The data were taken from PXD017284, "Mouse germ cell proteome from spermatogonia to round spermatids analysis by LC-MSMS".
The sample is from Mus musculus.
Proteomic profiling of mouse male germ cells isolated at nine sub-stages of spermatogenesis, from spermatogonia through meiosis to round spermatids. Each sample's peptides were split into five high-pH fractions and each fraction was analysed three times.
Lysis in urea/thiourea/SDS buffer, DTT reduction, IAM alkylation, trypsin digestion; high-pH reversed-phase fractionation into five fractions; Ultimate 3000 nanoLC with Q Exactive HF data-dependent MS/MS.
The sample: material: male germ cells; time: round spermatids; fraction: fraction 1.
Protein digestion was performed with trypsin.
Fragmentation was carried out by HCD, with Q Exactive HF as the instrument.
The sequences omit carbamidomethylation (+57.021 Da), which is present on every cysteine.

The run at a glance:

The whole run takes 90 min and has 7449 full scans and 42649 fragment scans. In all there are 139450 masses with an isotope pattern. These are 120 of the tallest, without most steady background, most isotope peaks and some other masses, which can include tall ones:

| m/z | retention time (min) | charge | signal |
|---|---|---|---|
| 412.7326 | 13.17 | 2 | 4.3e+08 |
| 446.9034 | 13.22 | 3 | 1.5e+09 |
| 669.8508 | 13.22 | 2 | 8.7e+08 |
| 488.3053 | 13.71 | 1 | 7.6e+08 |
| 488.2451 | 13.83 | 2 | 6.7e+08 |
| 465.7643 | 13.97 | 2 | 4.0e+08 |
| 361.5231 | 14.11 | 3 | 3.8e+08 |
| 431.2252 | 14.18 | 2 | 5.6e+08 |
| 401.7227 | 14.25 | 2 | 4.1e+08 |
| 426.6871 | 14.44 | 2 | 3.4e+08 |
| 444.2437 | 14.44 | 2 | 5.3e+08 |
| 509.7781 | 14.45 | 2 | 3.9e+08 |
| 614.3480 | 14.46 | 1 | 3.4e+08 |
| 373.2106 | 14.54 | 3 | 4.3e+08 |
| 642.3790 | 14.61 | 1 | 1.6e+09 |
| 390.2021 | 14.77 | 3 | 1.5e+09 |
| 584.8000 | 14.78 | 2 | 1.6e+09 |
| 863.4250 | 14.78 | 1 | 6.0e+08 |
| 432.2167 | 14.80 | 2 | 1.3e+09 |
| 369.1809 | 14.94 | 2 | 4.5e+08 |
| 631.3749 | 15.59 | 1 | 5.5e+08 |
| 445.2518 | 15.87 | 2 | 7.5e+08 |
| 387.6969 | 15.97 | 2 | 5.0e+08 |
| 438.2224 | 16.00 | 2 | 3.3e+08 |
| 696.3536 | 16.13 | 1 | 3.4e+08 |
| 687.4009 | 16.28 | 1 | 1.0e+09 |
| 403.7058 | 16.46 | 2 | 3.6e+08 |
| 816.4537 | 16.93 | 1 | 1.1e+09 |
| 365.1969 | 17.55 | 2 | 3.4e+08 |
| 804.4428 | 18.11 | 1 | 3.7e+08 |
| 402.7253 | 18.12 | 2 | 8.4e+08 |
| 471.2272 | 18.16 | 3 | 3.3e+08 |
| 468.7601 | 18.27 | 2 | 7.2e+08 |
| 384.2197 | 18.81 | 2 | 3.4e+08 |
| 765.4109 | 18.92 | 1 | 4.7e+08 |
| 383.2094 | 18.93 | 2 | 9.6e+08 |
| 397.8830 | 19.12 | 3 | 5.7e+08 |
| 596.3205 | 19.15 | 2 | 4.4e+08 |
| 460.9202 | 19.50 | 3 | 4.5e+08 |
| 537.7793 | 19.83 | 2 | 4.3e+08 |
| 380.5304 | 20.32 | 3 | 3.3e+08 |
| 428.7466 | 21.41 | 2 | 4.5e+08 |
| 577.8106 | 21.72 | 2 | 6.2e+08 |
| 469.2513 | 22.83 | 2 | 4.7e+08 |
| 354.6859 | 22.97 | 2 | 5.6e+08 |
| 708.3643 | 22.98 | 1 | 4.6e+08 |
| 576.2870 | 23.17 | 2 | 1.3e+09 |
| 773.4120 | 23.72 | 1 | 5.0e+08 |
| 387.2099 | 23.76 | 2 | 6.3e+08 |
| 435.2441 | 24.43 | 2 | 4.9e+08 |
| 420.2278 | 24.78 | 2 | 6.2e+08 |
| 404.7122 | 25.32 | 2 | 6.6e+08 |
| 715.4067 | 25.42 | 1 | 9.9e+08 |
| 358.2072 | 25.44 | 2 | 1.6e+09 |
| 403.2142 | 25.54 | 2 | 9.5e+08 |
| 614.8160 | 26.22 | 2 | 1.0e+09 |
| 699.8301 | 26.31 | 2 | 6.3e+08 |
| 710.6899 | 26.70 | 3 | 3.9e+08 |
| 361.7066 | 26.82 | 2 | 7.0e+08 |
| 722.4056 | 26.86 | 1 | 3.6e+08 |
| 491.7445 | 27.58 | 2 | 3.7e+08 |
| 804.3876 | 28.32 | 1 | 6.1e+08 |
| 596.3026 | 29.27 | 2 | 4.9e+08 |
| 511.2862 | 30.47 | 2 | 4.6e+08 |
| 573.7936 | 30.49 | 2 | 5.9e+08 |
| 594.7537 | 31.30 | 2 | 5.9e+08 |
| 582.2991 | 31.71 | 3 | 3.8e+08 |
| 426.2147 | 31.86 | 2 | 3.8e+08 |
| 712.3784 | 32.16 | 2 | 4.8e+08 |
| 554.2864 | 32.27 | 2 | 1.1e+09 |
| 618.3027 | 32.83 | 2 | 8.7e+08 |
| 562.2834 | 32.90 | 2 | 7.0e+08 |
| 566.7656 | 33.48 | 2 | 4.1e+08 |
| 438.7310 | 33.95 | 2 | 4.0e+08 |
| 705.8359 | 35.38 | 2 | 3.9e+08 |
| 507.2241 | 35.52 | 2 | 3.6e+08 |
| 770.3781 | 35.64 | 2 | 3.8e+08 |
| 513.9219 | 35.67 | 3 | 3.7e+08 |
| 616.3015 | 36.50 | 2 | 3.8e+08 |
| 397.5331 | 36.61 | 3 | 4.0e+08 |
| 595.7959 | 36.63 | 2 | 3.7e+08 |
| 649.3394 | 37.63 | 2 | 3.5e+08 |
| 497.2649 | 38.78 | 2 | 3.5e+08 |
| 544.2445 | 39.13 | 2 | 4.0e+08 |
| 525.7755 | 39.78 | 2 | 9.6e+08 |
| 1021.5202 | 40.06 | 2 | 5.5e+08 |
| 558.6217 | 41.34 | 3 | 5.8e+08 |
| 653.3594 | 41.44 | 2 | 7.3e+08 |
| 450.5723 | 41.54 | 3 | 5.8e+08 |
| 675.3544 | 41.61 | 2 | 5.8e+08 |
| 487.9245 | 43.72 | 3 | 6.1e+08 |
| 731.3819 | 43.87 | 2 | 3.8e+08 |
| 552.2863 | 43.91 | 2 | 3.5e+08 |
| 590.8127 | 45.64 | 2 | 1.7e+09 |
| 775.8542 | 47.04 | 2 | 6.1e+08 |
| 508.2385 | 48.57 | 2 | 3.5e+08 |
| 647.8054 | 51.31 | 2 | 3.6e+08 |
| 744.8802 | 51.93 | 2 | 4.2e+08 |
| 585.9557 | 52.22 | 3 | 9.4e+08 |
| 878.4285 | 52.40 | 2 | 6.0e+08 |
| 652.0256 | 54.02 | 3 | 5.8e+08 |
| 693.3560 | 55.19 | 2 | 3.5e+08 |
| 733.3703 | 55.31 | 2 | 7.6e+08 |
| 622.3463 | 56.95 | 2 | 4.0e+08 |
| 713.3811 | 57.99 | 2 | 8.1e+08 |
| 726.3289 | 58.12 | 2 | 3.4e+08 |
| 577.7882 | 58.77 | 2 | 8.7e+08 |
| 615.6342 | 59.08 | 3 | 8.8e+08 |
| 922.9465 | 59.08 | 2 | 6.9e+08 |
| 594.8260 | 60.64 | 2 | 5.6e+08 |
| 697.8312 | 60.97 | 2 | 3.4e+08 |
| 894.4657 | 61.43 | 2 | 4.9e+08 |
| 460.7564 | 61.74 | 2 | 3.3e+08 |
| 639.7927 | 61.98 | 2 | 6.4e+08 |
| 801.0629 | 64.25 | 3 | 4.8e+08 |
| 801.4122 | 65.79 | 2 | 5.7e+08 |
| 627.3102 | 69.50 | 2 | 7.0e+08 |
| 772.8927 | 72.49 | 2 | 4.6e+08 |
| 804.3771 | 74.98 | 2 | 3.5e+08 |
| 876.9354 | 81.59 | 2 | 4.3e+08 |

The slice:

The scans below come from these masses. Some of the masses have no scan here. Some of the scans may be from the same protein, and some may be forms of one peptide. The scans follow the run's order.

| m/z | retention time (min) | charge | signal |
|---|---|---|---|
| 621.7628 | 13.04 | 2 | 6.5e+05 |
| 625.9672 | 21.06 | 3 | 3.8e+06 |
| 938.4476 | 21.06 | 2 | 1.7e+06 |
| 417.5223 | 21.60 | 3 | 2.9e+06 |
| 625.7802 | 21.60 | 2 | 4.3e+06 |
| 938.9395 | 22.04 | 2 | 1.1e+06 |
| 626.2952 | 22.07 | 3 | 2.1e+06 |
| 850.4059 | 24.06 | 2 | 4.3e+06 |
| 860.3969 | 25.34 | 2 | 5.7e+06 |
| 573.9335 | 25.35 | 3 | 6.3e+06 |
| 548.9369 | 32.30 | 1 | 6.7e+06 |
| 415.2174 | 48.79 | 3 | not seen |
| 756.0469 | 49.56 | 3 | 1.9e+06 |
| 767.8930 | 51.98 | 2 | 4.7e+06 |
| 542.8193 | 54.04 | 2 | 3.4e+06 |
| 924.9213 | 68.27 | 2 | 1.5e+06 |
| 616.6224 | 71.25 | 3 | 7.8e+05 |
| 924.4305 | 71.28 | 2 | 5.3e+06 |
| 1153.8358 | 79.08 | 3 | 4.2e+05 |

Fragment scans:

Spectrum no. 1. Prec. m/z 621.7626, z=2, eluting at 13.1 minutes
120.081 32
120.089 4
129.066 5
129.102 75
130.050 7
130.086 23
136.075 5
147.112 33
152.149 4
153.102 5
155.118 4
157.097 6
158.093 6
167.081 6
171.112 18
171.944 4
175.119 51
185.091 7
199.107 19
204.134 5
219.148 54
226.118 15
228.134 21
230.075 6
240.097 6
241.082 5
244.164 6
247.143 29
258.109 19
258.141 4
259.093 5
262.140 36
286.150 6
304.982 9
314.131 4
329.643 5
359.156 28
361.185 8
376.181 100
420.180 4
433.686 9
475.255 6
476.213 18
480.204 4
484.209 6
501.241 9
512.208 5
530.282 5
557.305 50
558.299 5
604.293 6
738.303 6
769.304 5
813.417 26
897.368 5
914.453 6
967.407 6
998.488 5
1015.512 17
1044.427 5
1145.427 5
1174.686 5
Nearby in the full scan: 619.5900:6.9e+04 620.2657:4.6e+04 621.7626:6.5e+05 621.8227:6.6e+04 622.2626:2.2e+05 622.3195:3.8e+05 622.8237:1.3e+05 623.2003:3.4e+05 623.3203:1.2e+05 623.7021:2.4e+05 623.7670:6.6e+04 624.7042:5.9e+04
Sequences that fit: unidentified

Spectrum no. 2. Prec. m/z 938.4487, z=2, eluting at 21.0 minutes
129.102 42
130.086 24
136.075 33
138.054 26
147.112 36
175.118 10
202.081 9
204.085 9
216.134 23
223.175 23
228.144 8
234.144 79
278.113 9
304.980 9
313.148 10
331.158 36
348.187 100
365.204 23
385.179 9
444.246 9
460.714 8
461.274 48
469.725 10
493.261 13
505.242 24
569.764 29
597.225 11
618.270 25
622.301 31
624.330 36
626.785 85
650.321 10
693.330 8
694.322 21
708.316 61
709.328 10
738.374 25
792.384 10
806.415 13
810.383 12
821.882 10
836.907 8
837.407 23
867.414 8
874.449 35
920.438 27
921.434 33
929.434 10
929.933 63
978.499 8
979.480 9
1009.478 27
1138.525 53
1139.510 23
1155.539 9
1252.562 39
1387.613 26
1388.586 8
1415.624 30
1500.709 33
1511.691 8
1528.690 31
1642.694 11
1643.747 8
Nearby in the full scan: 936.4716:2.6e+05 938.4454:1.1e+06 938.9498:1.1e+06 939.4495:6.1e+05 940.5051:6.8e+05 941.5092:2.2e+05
Sequences that fit:
  RAHQESTQAENYLNSK (0.99)
Source protein: Intraflagellar transport protein 43 homolog (Ift43, Q9DA69)
Explained peaks: {"129.10": "y1-H2O+", "130.09": "y1-NH3+", "136.08": "immonium Y", "147.11": "y1+", "202.08": "internal NS", "216.13": "y2-H2O+", "228.14": "b2+", "234.14": "y2+", "278.11": "internal NY", "331.16": "y3-NH3+", "348.19": "y3+", "365.20": "b3+", "444.25": "y4-NH3+", "460.71": "b8-H2O++", "461.27": "y4+", "469.73": "b8++", "493.26": "b4+", "505.24": "b9++", "569.76": "b10++", "618.27": "b11-NH3++", "622.30": "b5+", "624.33": "y5+", "626.79": "b11++", "708.32": "b12++", "709.33": "b6+", "738.37": "y6+", "810.38": "b7+", "821.88": "b14++", "867.41": "y7+", "920.44": "b8-H2O+", "929.43": "prec-H2O++", "929.93": "prec-NH3++", "1009.48": "b9+", "1138.53": "b10+", "1252.56": "b11+", "1415.62": "b12+", "1511.69": "y13+"}

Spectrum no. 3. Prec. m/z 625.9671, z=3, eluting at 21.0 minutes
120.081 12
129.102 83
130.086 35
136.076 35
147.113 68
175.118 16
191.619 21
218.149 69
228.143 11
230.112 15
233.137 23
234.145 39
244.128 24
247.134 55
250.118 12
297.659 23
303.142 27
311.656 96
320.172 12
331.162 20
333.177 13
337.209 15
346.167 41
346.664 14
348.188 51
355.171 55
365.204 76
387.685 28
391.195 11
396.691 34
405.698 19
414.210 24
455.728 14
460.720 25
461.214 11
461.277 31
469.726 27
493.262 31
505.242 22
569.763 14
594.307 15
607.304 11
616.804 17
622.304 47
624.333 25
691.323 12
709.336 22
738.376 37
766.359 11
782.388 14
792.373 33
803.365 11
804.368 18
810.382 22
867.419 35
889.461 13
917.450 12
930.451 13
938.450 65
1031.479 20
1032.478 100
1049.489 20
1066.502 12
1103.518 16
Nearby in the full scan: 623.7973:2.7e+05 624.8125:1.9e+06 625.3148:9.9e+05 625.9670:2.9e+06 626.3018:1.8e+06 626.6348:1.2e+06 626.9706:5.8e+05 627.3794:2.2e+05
Same neutral mass as scan 2, in a different charge state and at about the same time. The peaks in common include that scan's b9++, b10++, y1+, y2+, y3+, y5+, y6+ and y7+.
Sequences that fit:
  RAHQESTQAENYLNSK (0.99)
Source protein: Intraflagellar transport protein 43 homolog (Ift43, Q9DA69)
Explained peaks: {"129.10": "y1-H2O+", "130.09": "y1-NH3+", "136.08": "immonium Y", "147.11": "y1+", "228.14": "b2+", "230.11": "internal TQ", "234.15": "y2+", "247.13": "b4++", "303.14": "b5-NH3++", "311.66": "b5++", "331.16": "y3-NH3+", "337.21": "a3+", "346.17": "b6-H2O++", "348.19": "y3+", "355.17": "b6++", "365.20": "b3+", "391.20": "internal NYL", "396.69": "b7-H2O++", "405.70": "b7++", "460.72": "b8-H2O++", "461.21": "b8-NH3++", "469.73": "b8++", "493.26": "b4+", "505.24": "b9++", "569.76": "b10++", "594.31": "a5+", "607.30": "y5-NH3+", "622.30": "b5+", "624.33": "y5+", "691.32": "b6-H2O+", "709.34": "b6+", "738.38": "y6+", "782.39": "a7+", "792.37": "b7-H2O+", "810.38": "b7+", "867.42": "y7+", "938.45": "b8+", "1049.49": "y9-NH3+"}

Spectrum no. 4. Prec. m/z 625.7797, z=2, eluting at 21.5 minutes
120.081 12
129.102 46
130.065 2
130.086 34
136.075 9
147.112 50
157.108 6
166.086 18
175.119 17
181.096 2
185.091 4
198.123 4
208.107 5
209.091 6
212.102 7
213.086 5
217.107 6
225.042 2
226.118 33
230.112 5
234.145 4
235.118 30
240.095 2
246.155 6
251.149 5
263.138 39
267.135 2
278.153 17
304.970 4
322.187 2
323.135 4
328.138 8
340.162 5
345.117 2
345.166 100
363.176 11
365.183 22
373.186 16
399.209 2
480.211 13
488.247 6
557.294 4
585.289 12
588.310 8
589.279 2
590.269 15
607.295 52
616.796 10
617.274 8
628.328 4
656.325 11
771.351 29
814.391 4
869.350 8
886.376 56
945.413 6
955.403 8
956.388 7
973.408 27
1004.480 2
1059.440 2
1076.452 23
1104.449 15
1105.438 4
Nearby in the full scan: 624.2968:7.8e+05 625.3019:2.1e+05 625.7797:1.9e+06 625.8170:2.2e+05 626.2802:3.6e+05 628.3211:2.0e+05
Sequences that fit:
  RQGGWADDSMK (0.99)
Source protein: Intraflagellar transport protein 43 homolog (Ift43, Q9DA69)
Explained peaks: {"129.10": "y1-H2O+", "130.09": "y1-NH3+", "147.11": "y1+", "278.15": "y2+", "365.18": "y3+", "399.21": "b4+", "480.21": "y4+", "557.29": "a5+", "585.29": "b5+", "617.27": "prec-NH3++", "628.33": "a6+", "656.33": "b6+", "771.35": "b7+", "869.35": "b8-NH3+", "886.38": "b8+", "945.41": "a9+", "955.40": "b9-H2O+", "956.39": "b9-NH3+", "973.41": "b9+", "1076.45": "y10-H2O+", "1104.45": "b10+"}

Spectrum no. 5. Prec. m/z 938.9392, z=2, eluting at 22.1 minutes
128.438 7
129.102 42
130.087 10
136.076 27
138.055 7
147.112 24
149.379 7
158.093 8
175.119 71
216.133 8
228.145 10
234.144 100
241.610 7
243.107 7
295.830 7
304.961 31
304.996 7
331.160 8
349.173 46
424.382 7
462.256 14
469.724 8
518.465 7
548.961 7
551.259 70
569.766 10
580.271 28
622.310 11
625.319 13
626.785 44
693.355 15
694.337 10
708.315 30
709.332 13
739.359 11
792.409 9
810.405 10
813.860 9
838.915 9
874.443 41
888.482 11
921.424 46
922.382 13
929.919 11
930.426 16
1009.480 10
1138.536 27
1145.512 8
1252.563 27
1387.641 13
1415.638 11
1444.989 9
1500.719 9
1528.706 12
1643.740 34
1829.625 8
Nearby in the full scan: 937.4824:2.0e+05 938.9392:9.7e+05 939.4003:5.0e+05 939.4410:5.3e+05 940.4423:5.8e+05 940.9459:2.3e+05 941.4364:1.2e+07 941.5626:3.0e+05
Compared with scan 2, the neutral mass is about 0.98 Da heavier. The peaks in common include scan 2's b10+, b10++, b11+, b11++, b12+, b12++, y1+ and y2+. Moved by the same mass: scan 2's y3+ to 349.17, y4+ to 462.26, y5+ to 625.32, y6+ to 739.36.
Sequences that fit:
  RAHQESTQAENYLN[Deamidated]SK (0.99)
Source protein: Intraflagellar transport protein 43 homolog (Ift43, Q9DA69)
Explained peaks: {"129.10": "y1-H2O+", "130.09": "y1-NH3+", "136.08": "immonium Y", "147.11": "y1+", "216.13": "y2-H2O+", "228.15": "b2+", "234.14": "y2+", "331.16": "y3-H2O+", "349.17": "y3+", "462.26": "y4+", "469.72": "b8++", "569.77": "b10++", "622.31": "b5+", "625.32": "y5+", "626.79": "b11++", "708.32": "b12++", "709.33": "b6+", "739.36": "y6+", "813.86": "b14-NH3++", "921.42": "b8-NH3+", "929.92": "prec-H2O++", "930.43": "prec-NH3++", "1009.48": "b9+", "1138.54": "b10+", "1252.56": "b11+", "1387.64": "a12+", "1415.64": "b12+", "1500.72": "a13+", "1528.71": "b13+", "1643.74": "b14+"}

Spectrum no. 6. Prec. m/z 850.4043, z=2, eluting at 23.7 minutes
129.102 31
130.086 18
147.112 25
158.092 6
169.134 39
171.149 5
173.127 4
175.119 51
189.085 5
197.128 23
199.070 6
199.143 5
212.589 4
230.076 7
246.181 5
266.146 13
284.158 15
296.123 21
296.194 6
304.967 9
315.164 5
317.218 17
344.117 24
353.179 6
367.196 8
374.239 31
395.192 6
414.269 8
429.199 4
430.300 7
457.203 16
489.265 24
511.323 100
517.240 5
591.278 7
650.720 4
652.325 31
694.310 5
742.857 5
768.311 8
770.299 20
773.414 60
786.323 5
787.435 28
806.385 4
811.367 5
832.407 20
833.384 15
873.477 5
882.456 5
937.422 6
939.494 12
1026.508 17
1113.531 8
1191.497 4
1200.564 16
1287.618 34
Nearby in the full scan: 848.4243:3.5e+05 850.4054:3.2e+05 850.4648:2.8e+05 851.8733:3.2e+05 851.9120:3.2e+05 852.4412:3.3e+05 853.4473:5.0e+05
Sequences that fit:
  ESPVSSSSGNQEPPAVK (0.99)
Source protein: DmX-like protein 1 (Dmxl1, Q6PNC0)
Explained peaks: {"129.10": "y1-H2O+", "130.09": "y1-NH3+", "147.11": "y1+", "189.09": "a2+", "199.07": "b2-H2O+", "246.18": "y2+", "266.15": "internal PPA", "284.16": "internal SPV", "296.12": "b3-H2O+", "317.22": "y3+", "395.19": "b4-H2O+", "414.27": "y4+", "511.32": "y5+", "882.46": "y8+", "939.49": "y9+", "1026.51": "y10+", "1113.53": "y11+", "1200.56": "y12+", "1287.62": "y13+"}

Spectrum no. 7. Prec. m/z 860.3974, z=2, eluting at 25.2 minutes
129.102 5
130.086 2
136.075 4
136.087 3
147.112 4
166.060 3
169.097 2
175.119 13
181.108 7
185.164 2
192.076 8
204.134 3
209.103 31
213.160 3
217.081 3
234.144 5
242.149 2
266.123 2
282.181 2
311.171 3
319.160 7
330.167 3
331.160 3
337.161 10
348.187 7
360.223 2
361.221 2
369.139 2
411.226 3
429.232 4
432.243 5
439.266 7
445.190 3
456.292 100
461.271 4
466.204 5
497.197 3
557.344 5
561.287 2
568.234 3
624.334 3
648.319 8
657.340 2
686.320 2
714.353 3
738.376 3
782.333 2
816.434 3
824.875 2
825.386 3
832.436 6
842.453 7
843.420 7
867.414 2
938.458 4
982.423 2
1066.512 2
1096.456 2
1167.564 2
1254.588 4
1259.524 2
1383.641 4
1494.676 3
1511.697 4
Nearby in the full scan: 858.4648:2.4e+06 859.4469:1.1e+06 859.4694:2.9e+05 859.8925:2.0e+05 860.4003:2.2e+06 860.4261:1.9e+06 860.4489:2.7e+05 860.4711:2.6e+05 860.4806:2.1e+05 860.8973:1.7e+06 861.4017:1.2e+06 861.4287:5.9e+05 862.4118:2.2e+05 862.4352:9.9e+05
Against scan 3, this peptide measures about 156.10 Da lighter. The peaks in common include that scan's y1+, y2+, y3+, y5+, y6+ and y7+. Shifted by that mass: scan 3's b3+ to 209.10 (b2+ here), b4+ to 337.16 (b3+ here), b5+ to 466.20 (b4+ here), b8+ to 782.33 (b7+ here).
Sequences that fit:
  AHQESTQAENYLNSK (0.99)
Source protein: Intraflagellar transport protein 43 homolog (Ift43, Q9DA69)
Explained peaks: {"129.10": "y1-H2O+", "130.09": "y1-NH3+", "136.08": "immonium Y", "147.11": "y1+", "181.11": "a2+", "209.10": "b2+", "234.14": "y2+", "331.16": "y3-NH3+", "337.16": "b3+", "348.19": "y3+", "461.27": "y4+", "466.20": "b4+", "624.33": "y5+", "738.38": "y6+", "782.33": "b7+", "824.88": "y14++", "867.41": "y7+", "938.46": "y8+", "982.42": "b9+", "1066.51": "y9+", "1096.46": "b10+", "1167.56": "y10+", "1254.59": "y11+", "1259.52": "b11+", "1383.64": "y12+", "1494.68": "y13-NH3+", "1511.70": "y13+"}

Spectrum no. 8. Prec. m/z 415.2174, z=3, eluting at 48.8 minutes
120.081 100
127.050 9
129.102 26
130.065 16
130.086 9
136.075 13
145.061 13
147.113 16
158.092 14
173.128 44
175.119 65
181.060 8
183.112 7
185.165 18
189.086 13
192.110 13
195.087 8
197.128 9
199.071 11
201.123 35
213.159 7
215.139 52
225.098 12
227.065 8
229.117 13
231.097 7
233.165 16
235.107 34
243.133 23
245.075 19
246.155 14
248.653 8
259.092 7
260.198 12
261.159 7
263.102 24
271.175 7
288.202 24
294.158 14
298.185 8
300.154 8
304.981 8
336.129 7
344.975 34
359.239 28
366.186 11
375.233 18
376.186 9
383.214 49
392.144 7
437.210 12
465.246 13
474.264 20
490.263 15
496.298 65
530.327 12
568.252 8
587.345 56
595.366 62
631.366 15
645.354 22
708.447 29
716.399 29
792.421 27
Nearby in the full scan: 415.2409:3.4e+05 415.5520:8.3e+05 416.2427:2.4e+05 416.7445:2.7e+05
Sequences that fit:
  GSEDFLVIHAR (0.99)
Source protein: DmX-like protein 1 (Dmxl1, Q6PNC0)
Explained peaks: {"120.08": "immonium F", "127.05": "b2-H2O+", "145.06": "b2+", "158.09": "y1-NH3+", "175.12": "y1+", "192.11": "y3++", "246.16": "y2+", "248.65": "y4++", "298.19": "y5++", "366.19": "y3-NH3+", "376.19": "internal DFL", "383.21": "y3+", "392.14": "internal EDF", "496.30": "y4+", "595.37": "y5+", "708.45": "y6+"}

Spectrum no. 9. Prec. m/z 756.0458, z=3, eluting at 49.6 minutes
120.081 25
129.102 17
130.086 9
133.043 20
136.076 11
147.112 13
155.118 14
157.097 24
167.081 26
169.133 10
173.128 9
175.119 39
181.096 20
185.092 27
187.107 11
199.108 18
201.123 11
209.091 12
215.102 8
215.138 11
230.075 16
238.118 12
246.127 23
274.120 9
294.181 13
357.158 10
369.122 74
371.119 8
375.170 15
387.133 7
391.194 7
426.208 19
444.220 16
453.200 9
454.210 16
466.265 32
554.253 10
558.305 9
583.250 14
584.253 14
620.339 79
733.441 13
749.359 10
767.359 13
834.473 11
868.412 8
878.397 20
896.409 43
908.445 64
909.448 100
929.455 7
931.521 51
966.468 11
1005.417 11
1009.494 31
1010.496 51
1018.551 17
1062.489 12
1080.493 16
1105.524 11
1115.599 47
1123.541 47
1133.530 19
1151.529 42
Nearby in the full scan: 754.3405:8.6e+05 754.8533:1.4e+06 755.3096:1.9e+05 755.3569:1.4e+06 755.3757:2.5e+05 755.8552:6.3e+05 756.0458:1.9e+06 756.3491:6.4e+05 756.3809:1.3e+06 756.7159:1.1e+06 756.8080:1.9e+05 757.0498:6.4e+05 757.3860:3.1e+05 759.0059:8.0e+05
Sequences that fit:
  EASRPPEEPSAPSPTLPTQFK (0.99)
Source protein: Negative elongation factor A (Nelfa, Q8BG30)
Explained peaks: {"120.08": "immonium F", "129.10": "y1-H2O+", "130.09": "y1-NH3+", "147.11": "y1+", "294.18": "y2+", "426.21": "b4-H2O+", "444.22": "b4+", "453.20": "internal PPEE", "466.27": "y8++", "558.31": "y10++", "620.34": "y5+", "749.36": "b7-H2O+", "767.36": "b7+", "834.47": "y7+", "868.41": "a8+", "878.40": "b8-H2O+", "896.41": "b8+", "931.52": "y8+", "1018.55": "y9+", "1062.49": "b10-H2O+", "1080.49": "b10+", "1115.60": "y10+", "1123.54": "a11+", "1133.53": "b11-H2O+", "1151.53": "b11+"}
Likely co-fragmented peptide: EPCITPSGITYDR [z=2] - y1+ 175.12, b3+ 387.13, y4+ 554.25, y8+ 908.45, y9+ 1009.49

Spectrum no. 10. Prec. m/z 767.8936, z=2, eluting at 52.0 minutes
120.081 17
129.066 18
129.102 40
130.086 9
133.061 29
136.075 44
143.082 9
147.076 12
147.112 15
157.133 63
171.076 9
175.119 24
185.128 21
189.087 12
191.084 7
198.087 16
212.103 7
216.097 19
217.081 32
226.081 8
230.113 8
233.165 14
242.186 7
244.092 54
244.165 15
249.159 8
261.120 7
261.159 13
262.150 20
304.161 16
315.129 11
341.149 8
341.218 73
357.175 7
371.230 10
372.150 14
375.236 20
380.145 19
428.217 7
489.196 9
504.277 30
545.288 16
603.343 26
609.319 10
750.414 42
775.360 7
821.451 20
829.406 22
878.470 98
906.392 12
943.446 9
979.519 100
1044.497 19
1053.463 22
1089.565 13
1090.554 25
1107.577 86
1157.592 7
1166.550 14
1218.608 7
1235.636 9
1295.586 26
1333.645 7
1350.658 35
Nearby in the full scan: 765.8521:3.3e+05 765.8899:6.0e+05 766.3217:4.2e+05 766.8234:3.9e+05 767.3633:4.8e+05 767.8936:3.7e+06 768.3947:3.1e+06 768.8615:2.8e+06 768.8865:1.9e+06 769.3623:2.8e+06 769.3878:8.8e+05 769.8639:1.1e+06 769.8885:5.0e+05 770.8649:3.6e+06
Sequences that fit:
  AIN[Deamidated]QQTGAFVEISR (0.99)
Source protein: Far upstream element-binding protein 2 (Khsrp, Q3U0V1)
Explained peaks: {"120.08": "immonium F", "129.07": "internal GA", "157.13": "a2+", "175.12": "y1+", "185.13": "b2+", "212.10": "internal QT-H2O", "216.10": "internal N[Deamidated]Q-CO", "230.11": "internal QT", "244.09": "internal N[Deamidated]Q", "262.15": "y2+", "357.18": "internal IN[Deamidated]Q", "372.15": "internal N[Deamidated]QQ", "375.24": "y3+", "428.22": "b4+", "504.28": "y4+", "545.29": "y10-H2O++", "603.34": "y5+", "609.32": "y11-H2O++", "750.41": "y6+", "821.45": "y7+", "878.47": "y8+", "979.52": "y9+", "1089.57": "y10-H2O+", "1090.55": "y10-NH3+", "1107.58": "y10+", "1218.61": "y11-NH3+", "1235.64": "y11+", "1333.65": "y12-NH3+", "1350.66": "y12+"}

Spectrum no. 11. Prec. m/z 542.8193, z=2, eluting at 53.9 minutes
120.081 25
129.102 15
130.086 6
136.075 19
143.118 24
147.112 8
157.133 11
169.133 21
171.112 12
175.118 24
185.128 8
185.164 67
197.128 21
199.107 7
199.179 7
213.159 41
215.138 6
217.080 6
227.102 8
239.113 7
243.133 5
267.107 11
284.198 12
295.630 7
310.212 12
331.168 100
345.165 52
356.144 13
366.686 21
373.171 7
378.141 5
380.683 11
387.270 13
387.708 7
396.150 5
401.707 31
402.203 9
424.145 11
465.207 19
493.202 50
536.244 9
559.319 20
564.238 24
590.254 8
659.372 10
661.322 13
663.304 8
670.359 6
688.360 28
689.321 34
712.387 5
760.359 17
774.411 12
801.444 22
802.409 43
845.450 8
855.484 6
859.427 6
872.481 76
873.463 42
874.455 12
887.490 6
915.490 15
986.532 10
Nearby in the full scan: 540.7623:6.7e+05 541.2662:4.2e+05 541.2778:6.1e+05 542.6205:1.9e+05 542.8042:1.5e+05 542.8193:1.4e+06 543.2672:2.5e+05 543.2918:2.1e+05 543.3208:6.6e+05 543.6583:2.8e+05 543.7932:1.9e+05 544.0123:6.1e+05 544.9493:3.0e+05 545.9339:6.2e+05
Sequences that fit:
  VIALEGDIVR (0.99)
Source protein: Mitochondrial inner membrane protease subunit 2 (Immp2l, Q8BPT6)
Explained peaks: {"175.12": "y1+", "185.16": "a2+", "213.16": "b2+", "284.20": "b3+", "387.27": "y3+", "559.32": "y5+", "688.36": "y6+", "801.44": "y7+", "872.48": "y8+"}

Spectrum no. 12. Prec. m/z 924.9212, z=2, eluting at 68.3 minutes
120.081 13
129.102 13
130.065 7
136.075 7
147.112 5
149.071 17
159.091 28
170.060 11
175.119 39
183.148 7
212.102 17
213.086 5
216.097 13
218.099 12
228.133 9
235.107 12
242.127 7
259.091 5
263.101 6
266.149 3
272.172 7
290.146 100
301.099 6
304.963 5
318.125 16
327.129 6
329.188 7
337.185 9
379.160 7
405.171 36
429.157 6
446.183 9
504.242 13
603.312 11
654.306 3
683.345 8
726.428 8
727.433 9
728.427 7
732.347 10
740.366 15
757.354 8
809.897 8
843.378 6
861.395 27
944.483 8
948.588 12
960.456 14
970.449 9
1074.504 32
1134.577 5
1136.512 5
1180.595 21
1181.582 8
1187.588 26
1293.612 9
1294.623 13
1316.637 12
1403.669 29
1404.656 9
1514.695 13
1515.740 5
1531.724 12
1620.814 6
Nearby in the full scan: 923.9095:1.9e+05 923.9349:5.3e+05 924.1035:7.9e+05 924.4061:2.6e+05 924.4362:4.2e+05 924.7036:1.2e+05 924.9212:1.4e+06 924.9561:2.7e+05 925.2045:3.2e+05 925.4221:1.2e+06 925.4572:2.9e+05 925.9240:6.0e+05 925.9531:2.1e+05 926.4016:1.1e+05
Sequences that fit:
  WMQSELNVEEVVN[Deamidated]DR (0.99)
Source protein: Protein MIX23 (Mix23, Q8R3Q6)
Explained peaks: {"159.09": "immonium W", "175.12": "y1+", "216.10": "internal QS", "228.13": "internal LN", "259.09": "internal EE", "290.15": "y2+", "318.13": "b2+", "405.17": "y3+", "429.16": "b3-NH3+", "446.18": "b3+", "504.24": "y4+", "603.31": "y5+", "732.35": "y6+", "757.35": "y13-H2O++", "843.38": "y7-H2O+", "861.40": "y7+", "960.46": "y8+", "970.45": "b8-H2O+", "1074.50": "y9+", "1187.59": "y10+", "1316.64": "y11+", "1403.67": "y12+", "1514.70": "y13-NH3+", "1531.72": "y13+"}

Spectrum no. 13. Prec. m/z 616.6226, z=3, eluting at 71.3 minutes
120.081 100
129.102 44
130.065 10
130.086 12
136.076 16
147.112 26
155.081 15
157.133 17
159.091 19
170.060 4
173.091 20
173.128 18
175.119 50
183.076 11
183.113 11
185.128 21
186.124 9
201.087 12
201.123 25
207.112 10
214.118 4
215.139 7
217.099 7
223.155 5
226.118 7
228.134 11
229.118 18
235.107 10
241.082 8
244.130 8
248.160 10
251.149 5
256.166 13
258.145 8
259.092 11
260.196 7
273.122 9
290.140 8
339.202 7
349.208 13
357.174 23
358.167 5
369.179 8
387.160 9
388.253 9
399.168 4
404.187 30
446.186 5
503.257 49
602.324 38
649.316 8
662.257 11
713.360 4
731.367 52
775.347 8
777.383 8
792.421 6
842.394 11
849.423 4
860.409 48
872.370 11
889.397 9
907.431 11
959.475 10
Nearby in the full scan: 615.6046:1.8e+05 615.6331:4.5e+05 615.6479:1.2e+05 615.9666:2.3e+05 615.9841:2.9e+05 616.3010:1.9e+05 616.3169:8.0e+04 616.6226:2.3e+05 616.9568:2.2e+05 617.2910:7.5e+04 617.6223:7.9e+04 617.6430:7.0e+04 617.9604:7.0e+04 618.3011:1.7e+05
Relative to scan 12, the neutral mass is about 0.98 Da lighter. The peaks in common include scan 12's b3+ and y1+. Shifted by that mass: that scan's y3+ to 404.19, y4+ to 503.26, y5+ to 602.32, y6+ to 731.37, y7+ to 860.41.
Sequences that fit:
  WMQSELNVEEVVNDR (0.99)
Source protein: Protein MIX23 (Mix23, Q8R3Q6)
Explained peaks: {"159.09": "immonium W", "175.12": "y1+", "273.12": "y2-NH3+", "357.17": "internal ELN", "387.16": "y3-NH3+", "404.19": "y3+", "446.19": "b3+", "503.26": "y4+", "602.32": "y5+", "649.32": "y11-H2O++", "662.26": "b5+", "713.36": "y6-H2O+", "731.37": "y6+", "775.35": "b6+", "842.39": "y7-H2O+", "860.41": "y7+", "959.48": "y8+"}

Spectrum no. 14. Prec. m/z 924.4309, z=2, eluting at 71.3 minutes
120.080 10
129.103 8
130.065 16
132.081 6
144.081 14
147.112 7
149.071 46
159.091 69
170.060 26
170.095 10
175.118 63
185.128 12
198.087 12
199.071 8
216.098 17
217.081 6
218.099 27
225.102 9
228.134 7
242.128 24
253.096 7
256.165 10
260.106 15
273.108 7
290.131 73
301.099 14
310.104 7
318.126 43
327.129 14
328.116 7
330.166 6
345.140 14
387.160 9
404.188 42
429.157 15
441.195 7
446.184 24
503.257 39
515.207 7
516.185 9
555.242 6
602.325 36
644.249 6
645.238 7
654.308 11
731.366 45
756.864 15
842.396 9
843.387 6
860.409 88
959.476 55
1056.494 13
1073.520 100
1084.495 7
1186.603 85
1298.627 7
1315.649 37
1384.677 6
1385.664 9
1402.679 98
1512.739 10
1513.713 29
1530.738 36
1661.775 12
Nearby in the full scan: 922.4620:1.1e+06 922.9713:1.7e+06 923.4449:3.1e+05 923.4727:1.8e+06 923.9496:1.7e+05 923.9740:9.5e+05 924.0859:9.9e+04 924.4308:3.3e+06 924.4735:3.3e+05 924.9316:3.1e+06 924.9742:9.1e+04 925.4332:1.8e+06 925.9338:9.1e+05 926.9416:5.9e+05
Same neutral mass as scan 13, at another charge and at about the same time. The peaks in common include scan 13's b3+, y1+, y3+, y4+, y5+, y6+, y7+ and y8+.
Sequences that fit:
  WMQSELNVEEVVNDR (0.99)
Source protein: Protein MIX23 (Mix23, Q8R3Q6)
Explained peaks: {"159.09": "immonium W", "175.12": "y1+", "198.09": "internal QS-H2O", "199.07": "internal SE-H2O", "216.10": "internal QS", "217.08": "internal SE", "228.13": "internal LN", "260.11": "internal MQ", "290.13": "a2+", "318.13": "b2+", "327.13": "internal QSE-H2O", "330.17": "internal SEL", "345.14": "internal QSE", "387.16": "y3-NH3+", "404.19": "y3+", "429.16": "b3-NH3+", "446.18": "b3+", "503.26": "y4+", "515.21": "b4-H2O+", "516.19": "b4-NH3+", "602.33": "y5+", "644.25": "b5-H2O+", "645.24": "b5-NH3+", "731.37": "y6+", "756.86": "y13-H2O++", "842.40": "y7-H2O+", "843.39": "y7-NH3+", "860.41": "y7+", "959.48": "y8+", "1056.49": "y9-NH3+", "1073.52": "y9+", "1186.60": "y10+", "1298.63": "y11-NH3+", "1315.65": "y11+", "1384.68": "y12-H2O+", "1402.68": "y12+", "1513.71": "y13-NH3+", "1530.74": "y13+", "1661.78": "y14+"}

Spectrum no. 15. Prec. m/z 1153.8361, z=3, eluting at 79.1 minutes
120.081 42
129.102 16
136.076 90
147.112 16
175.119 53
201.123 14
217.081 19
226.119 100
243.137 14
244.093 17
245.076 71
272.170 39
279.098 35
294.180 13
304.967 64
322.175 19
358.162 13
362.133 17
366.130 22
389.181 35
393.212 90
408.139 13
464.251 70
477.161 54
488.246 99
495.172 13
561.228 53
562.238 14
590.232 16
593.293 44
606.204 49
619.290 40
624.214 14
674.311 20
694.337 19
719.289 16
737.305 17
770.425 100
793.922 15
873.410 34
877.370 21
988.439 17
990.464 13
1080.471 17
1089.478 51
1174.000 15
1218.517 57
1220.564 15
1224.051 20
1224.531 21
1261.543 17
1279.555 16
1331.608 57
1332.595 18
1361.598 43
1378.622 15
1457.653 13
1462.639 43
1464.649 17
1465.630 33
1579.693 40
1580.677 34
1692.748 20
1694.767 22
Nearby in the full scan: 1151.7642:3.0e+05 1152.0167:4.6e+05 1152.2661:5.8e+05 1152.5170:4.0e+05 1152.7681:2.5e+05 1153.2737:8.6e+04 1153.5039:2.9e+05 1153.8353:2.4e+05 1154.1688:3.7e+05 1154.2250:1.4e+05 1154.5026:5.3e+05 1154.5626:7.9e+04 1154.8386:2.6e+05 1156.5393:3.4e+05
Sequences that fit:
  ESYDELFQTSVLMSDNHMLETDEENTQPR with an M+1 precursor (0.99)
Source protein: DmX-like protein 1 (Dmxl1, Q6PNC0)
Explained peaks: {"120.08": "immonium F", "136.08": "immonium Y", "175.12": "y1+", "217.08": "b2+", "272.17": "y2+", "358.16": "internal DEL", "362.13": "b3-H2O+", "366.13": "internal SYD", "408.14": "internal YDE", "477.16": "b4-H2O+", "495.17": "b4+", "606.20": "b5-H2O+", "624.21": "b5+", "719.29": "b6-H2O+", "737.31": "b6+", "873.41": "y7+", "988.44": "y8+", "1080.47": "y18++", "1089.48": "y9+", "1218.52": "y10+", "1224.05": "y21++", "1279.56": "y22-NH3++", "1331.61": "y11+", "1361.60": "y23++", "1462.64": "y12+"}

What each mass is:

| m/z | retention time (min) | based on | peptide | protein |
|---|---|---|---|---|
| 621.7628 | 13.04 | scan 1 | not assigned | - |
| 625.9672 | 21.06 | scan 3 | RAHQESTQAENYLNSK | Ift43 |
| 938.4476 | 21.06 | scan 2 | RAHQESTQAENYLNSK | Ift43 |
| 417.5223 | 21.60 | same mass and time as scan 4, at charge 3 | RQGGWADDSMK | Ift43 |
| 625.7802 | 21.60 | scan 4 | RQGGWADDSMK | Ift43 |
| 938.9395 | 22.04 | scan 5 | RAHQESTQAENYLN[Deamidated]SK | Ift43 |
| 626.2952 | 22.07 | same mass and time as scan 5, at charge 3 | RAHQESTQAENYLN[Deamidated]SK | Ift43 |
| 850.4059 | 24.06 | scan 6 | ESPVSSSSGNQEPPAVK | Dmxl1 |
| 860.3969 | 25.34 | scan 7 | AHQESTQAENYLNSK | Ift43 |
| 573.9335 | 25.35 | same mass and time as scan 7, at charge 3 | AHQESTQAENYLNSK | Ift43 |
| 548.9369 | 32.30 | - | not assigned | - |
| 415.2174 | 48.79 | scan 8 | GSEDFLVIHAR | Dmxl1 |
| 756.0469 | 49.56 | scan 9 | EASRPPEEPSAPSPTLPTQFK | Nelfa |
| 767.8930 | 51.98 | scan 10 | AIN[Deamidated]QQTGAFVEISR | Khsrp |
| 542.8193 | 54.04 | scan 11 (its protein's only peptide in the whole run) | VIALEGDIVR | Immp2l (rests on one peptide) |
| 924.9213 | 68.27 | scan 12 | WMQSELNVEEVVN[Deamidated]DR | Mix23 |
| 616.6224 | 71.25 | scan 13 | WMQSELNVEEVVNDR | Mix23 |
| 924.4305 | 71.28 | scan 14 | WMQSELNVEEVVNDR | Mix23 |
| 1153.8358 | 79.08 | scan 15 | ESYDELFQTSVLMSDNHMLETDEENTQPR with an M+1 precursor | Dmxl1 |

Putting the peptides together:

- Scans 2, 3, 4, 5 and 7: 3 peptides of Intraflagellar transport protein 43 homolog (Ift43, Q9DA69). These scans cover residues 25-40 and 58-68 of its 206 residues.
- Scans 6, 8 and 15: 3 peptides of DmX-like protein 1 (Dmxl1, Q6PNC0). These scans cover residues 1439-1467, 2391-2407 and 2677-2687 of its 3013 residues.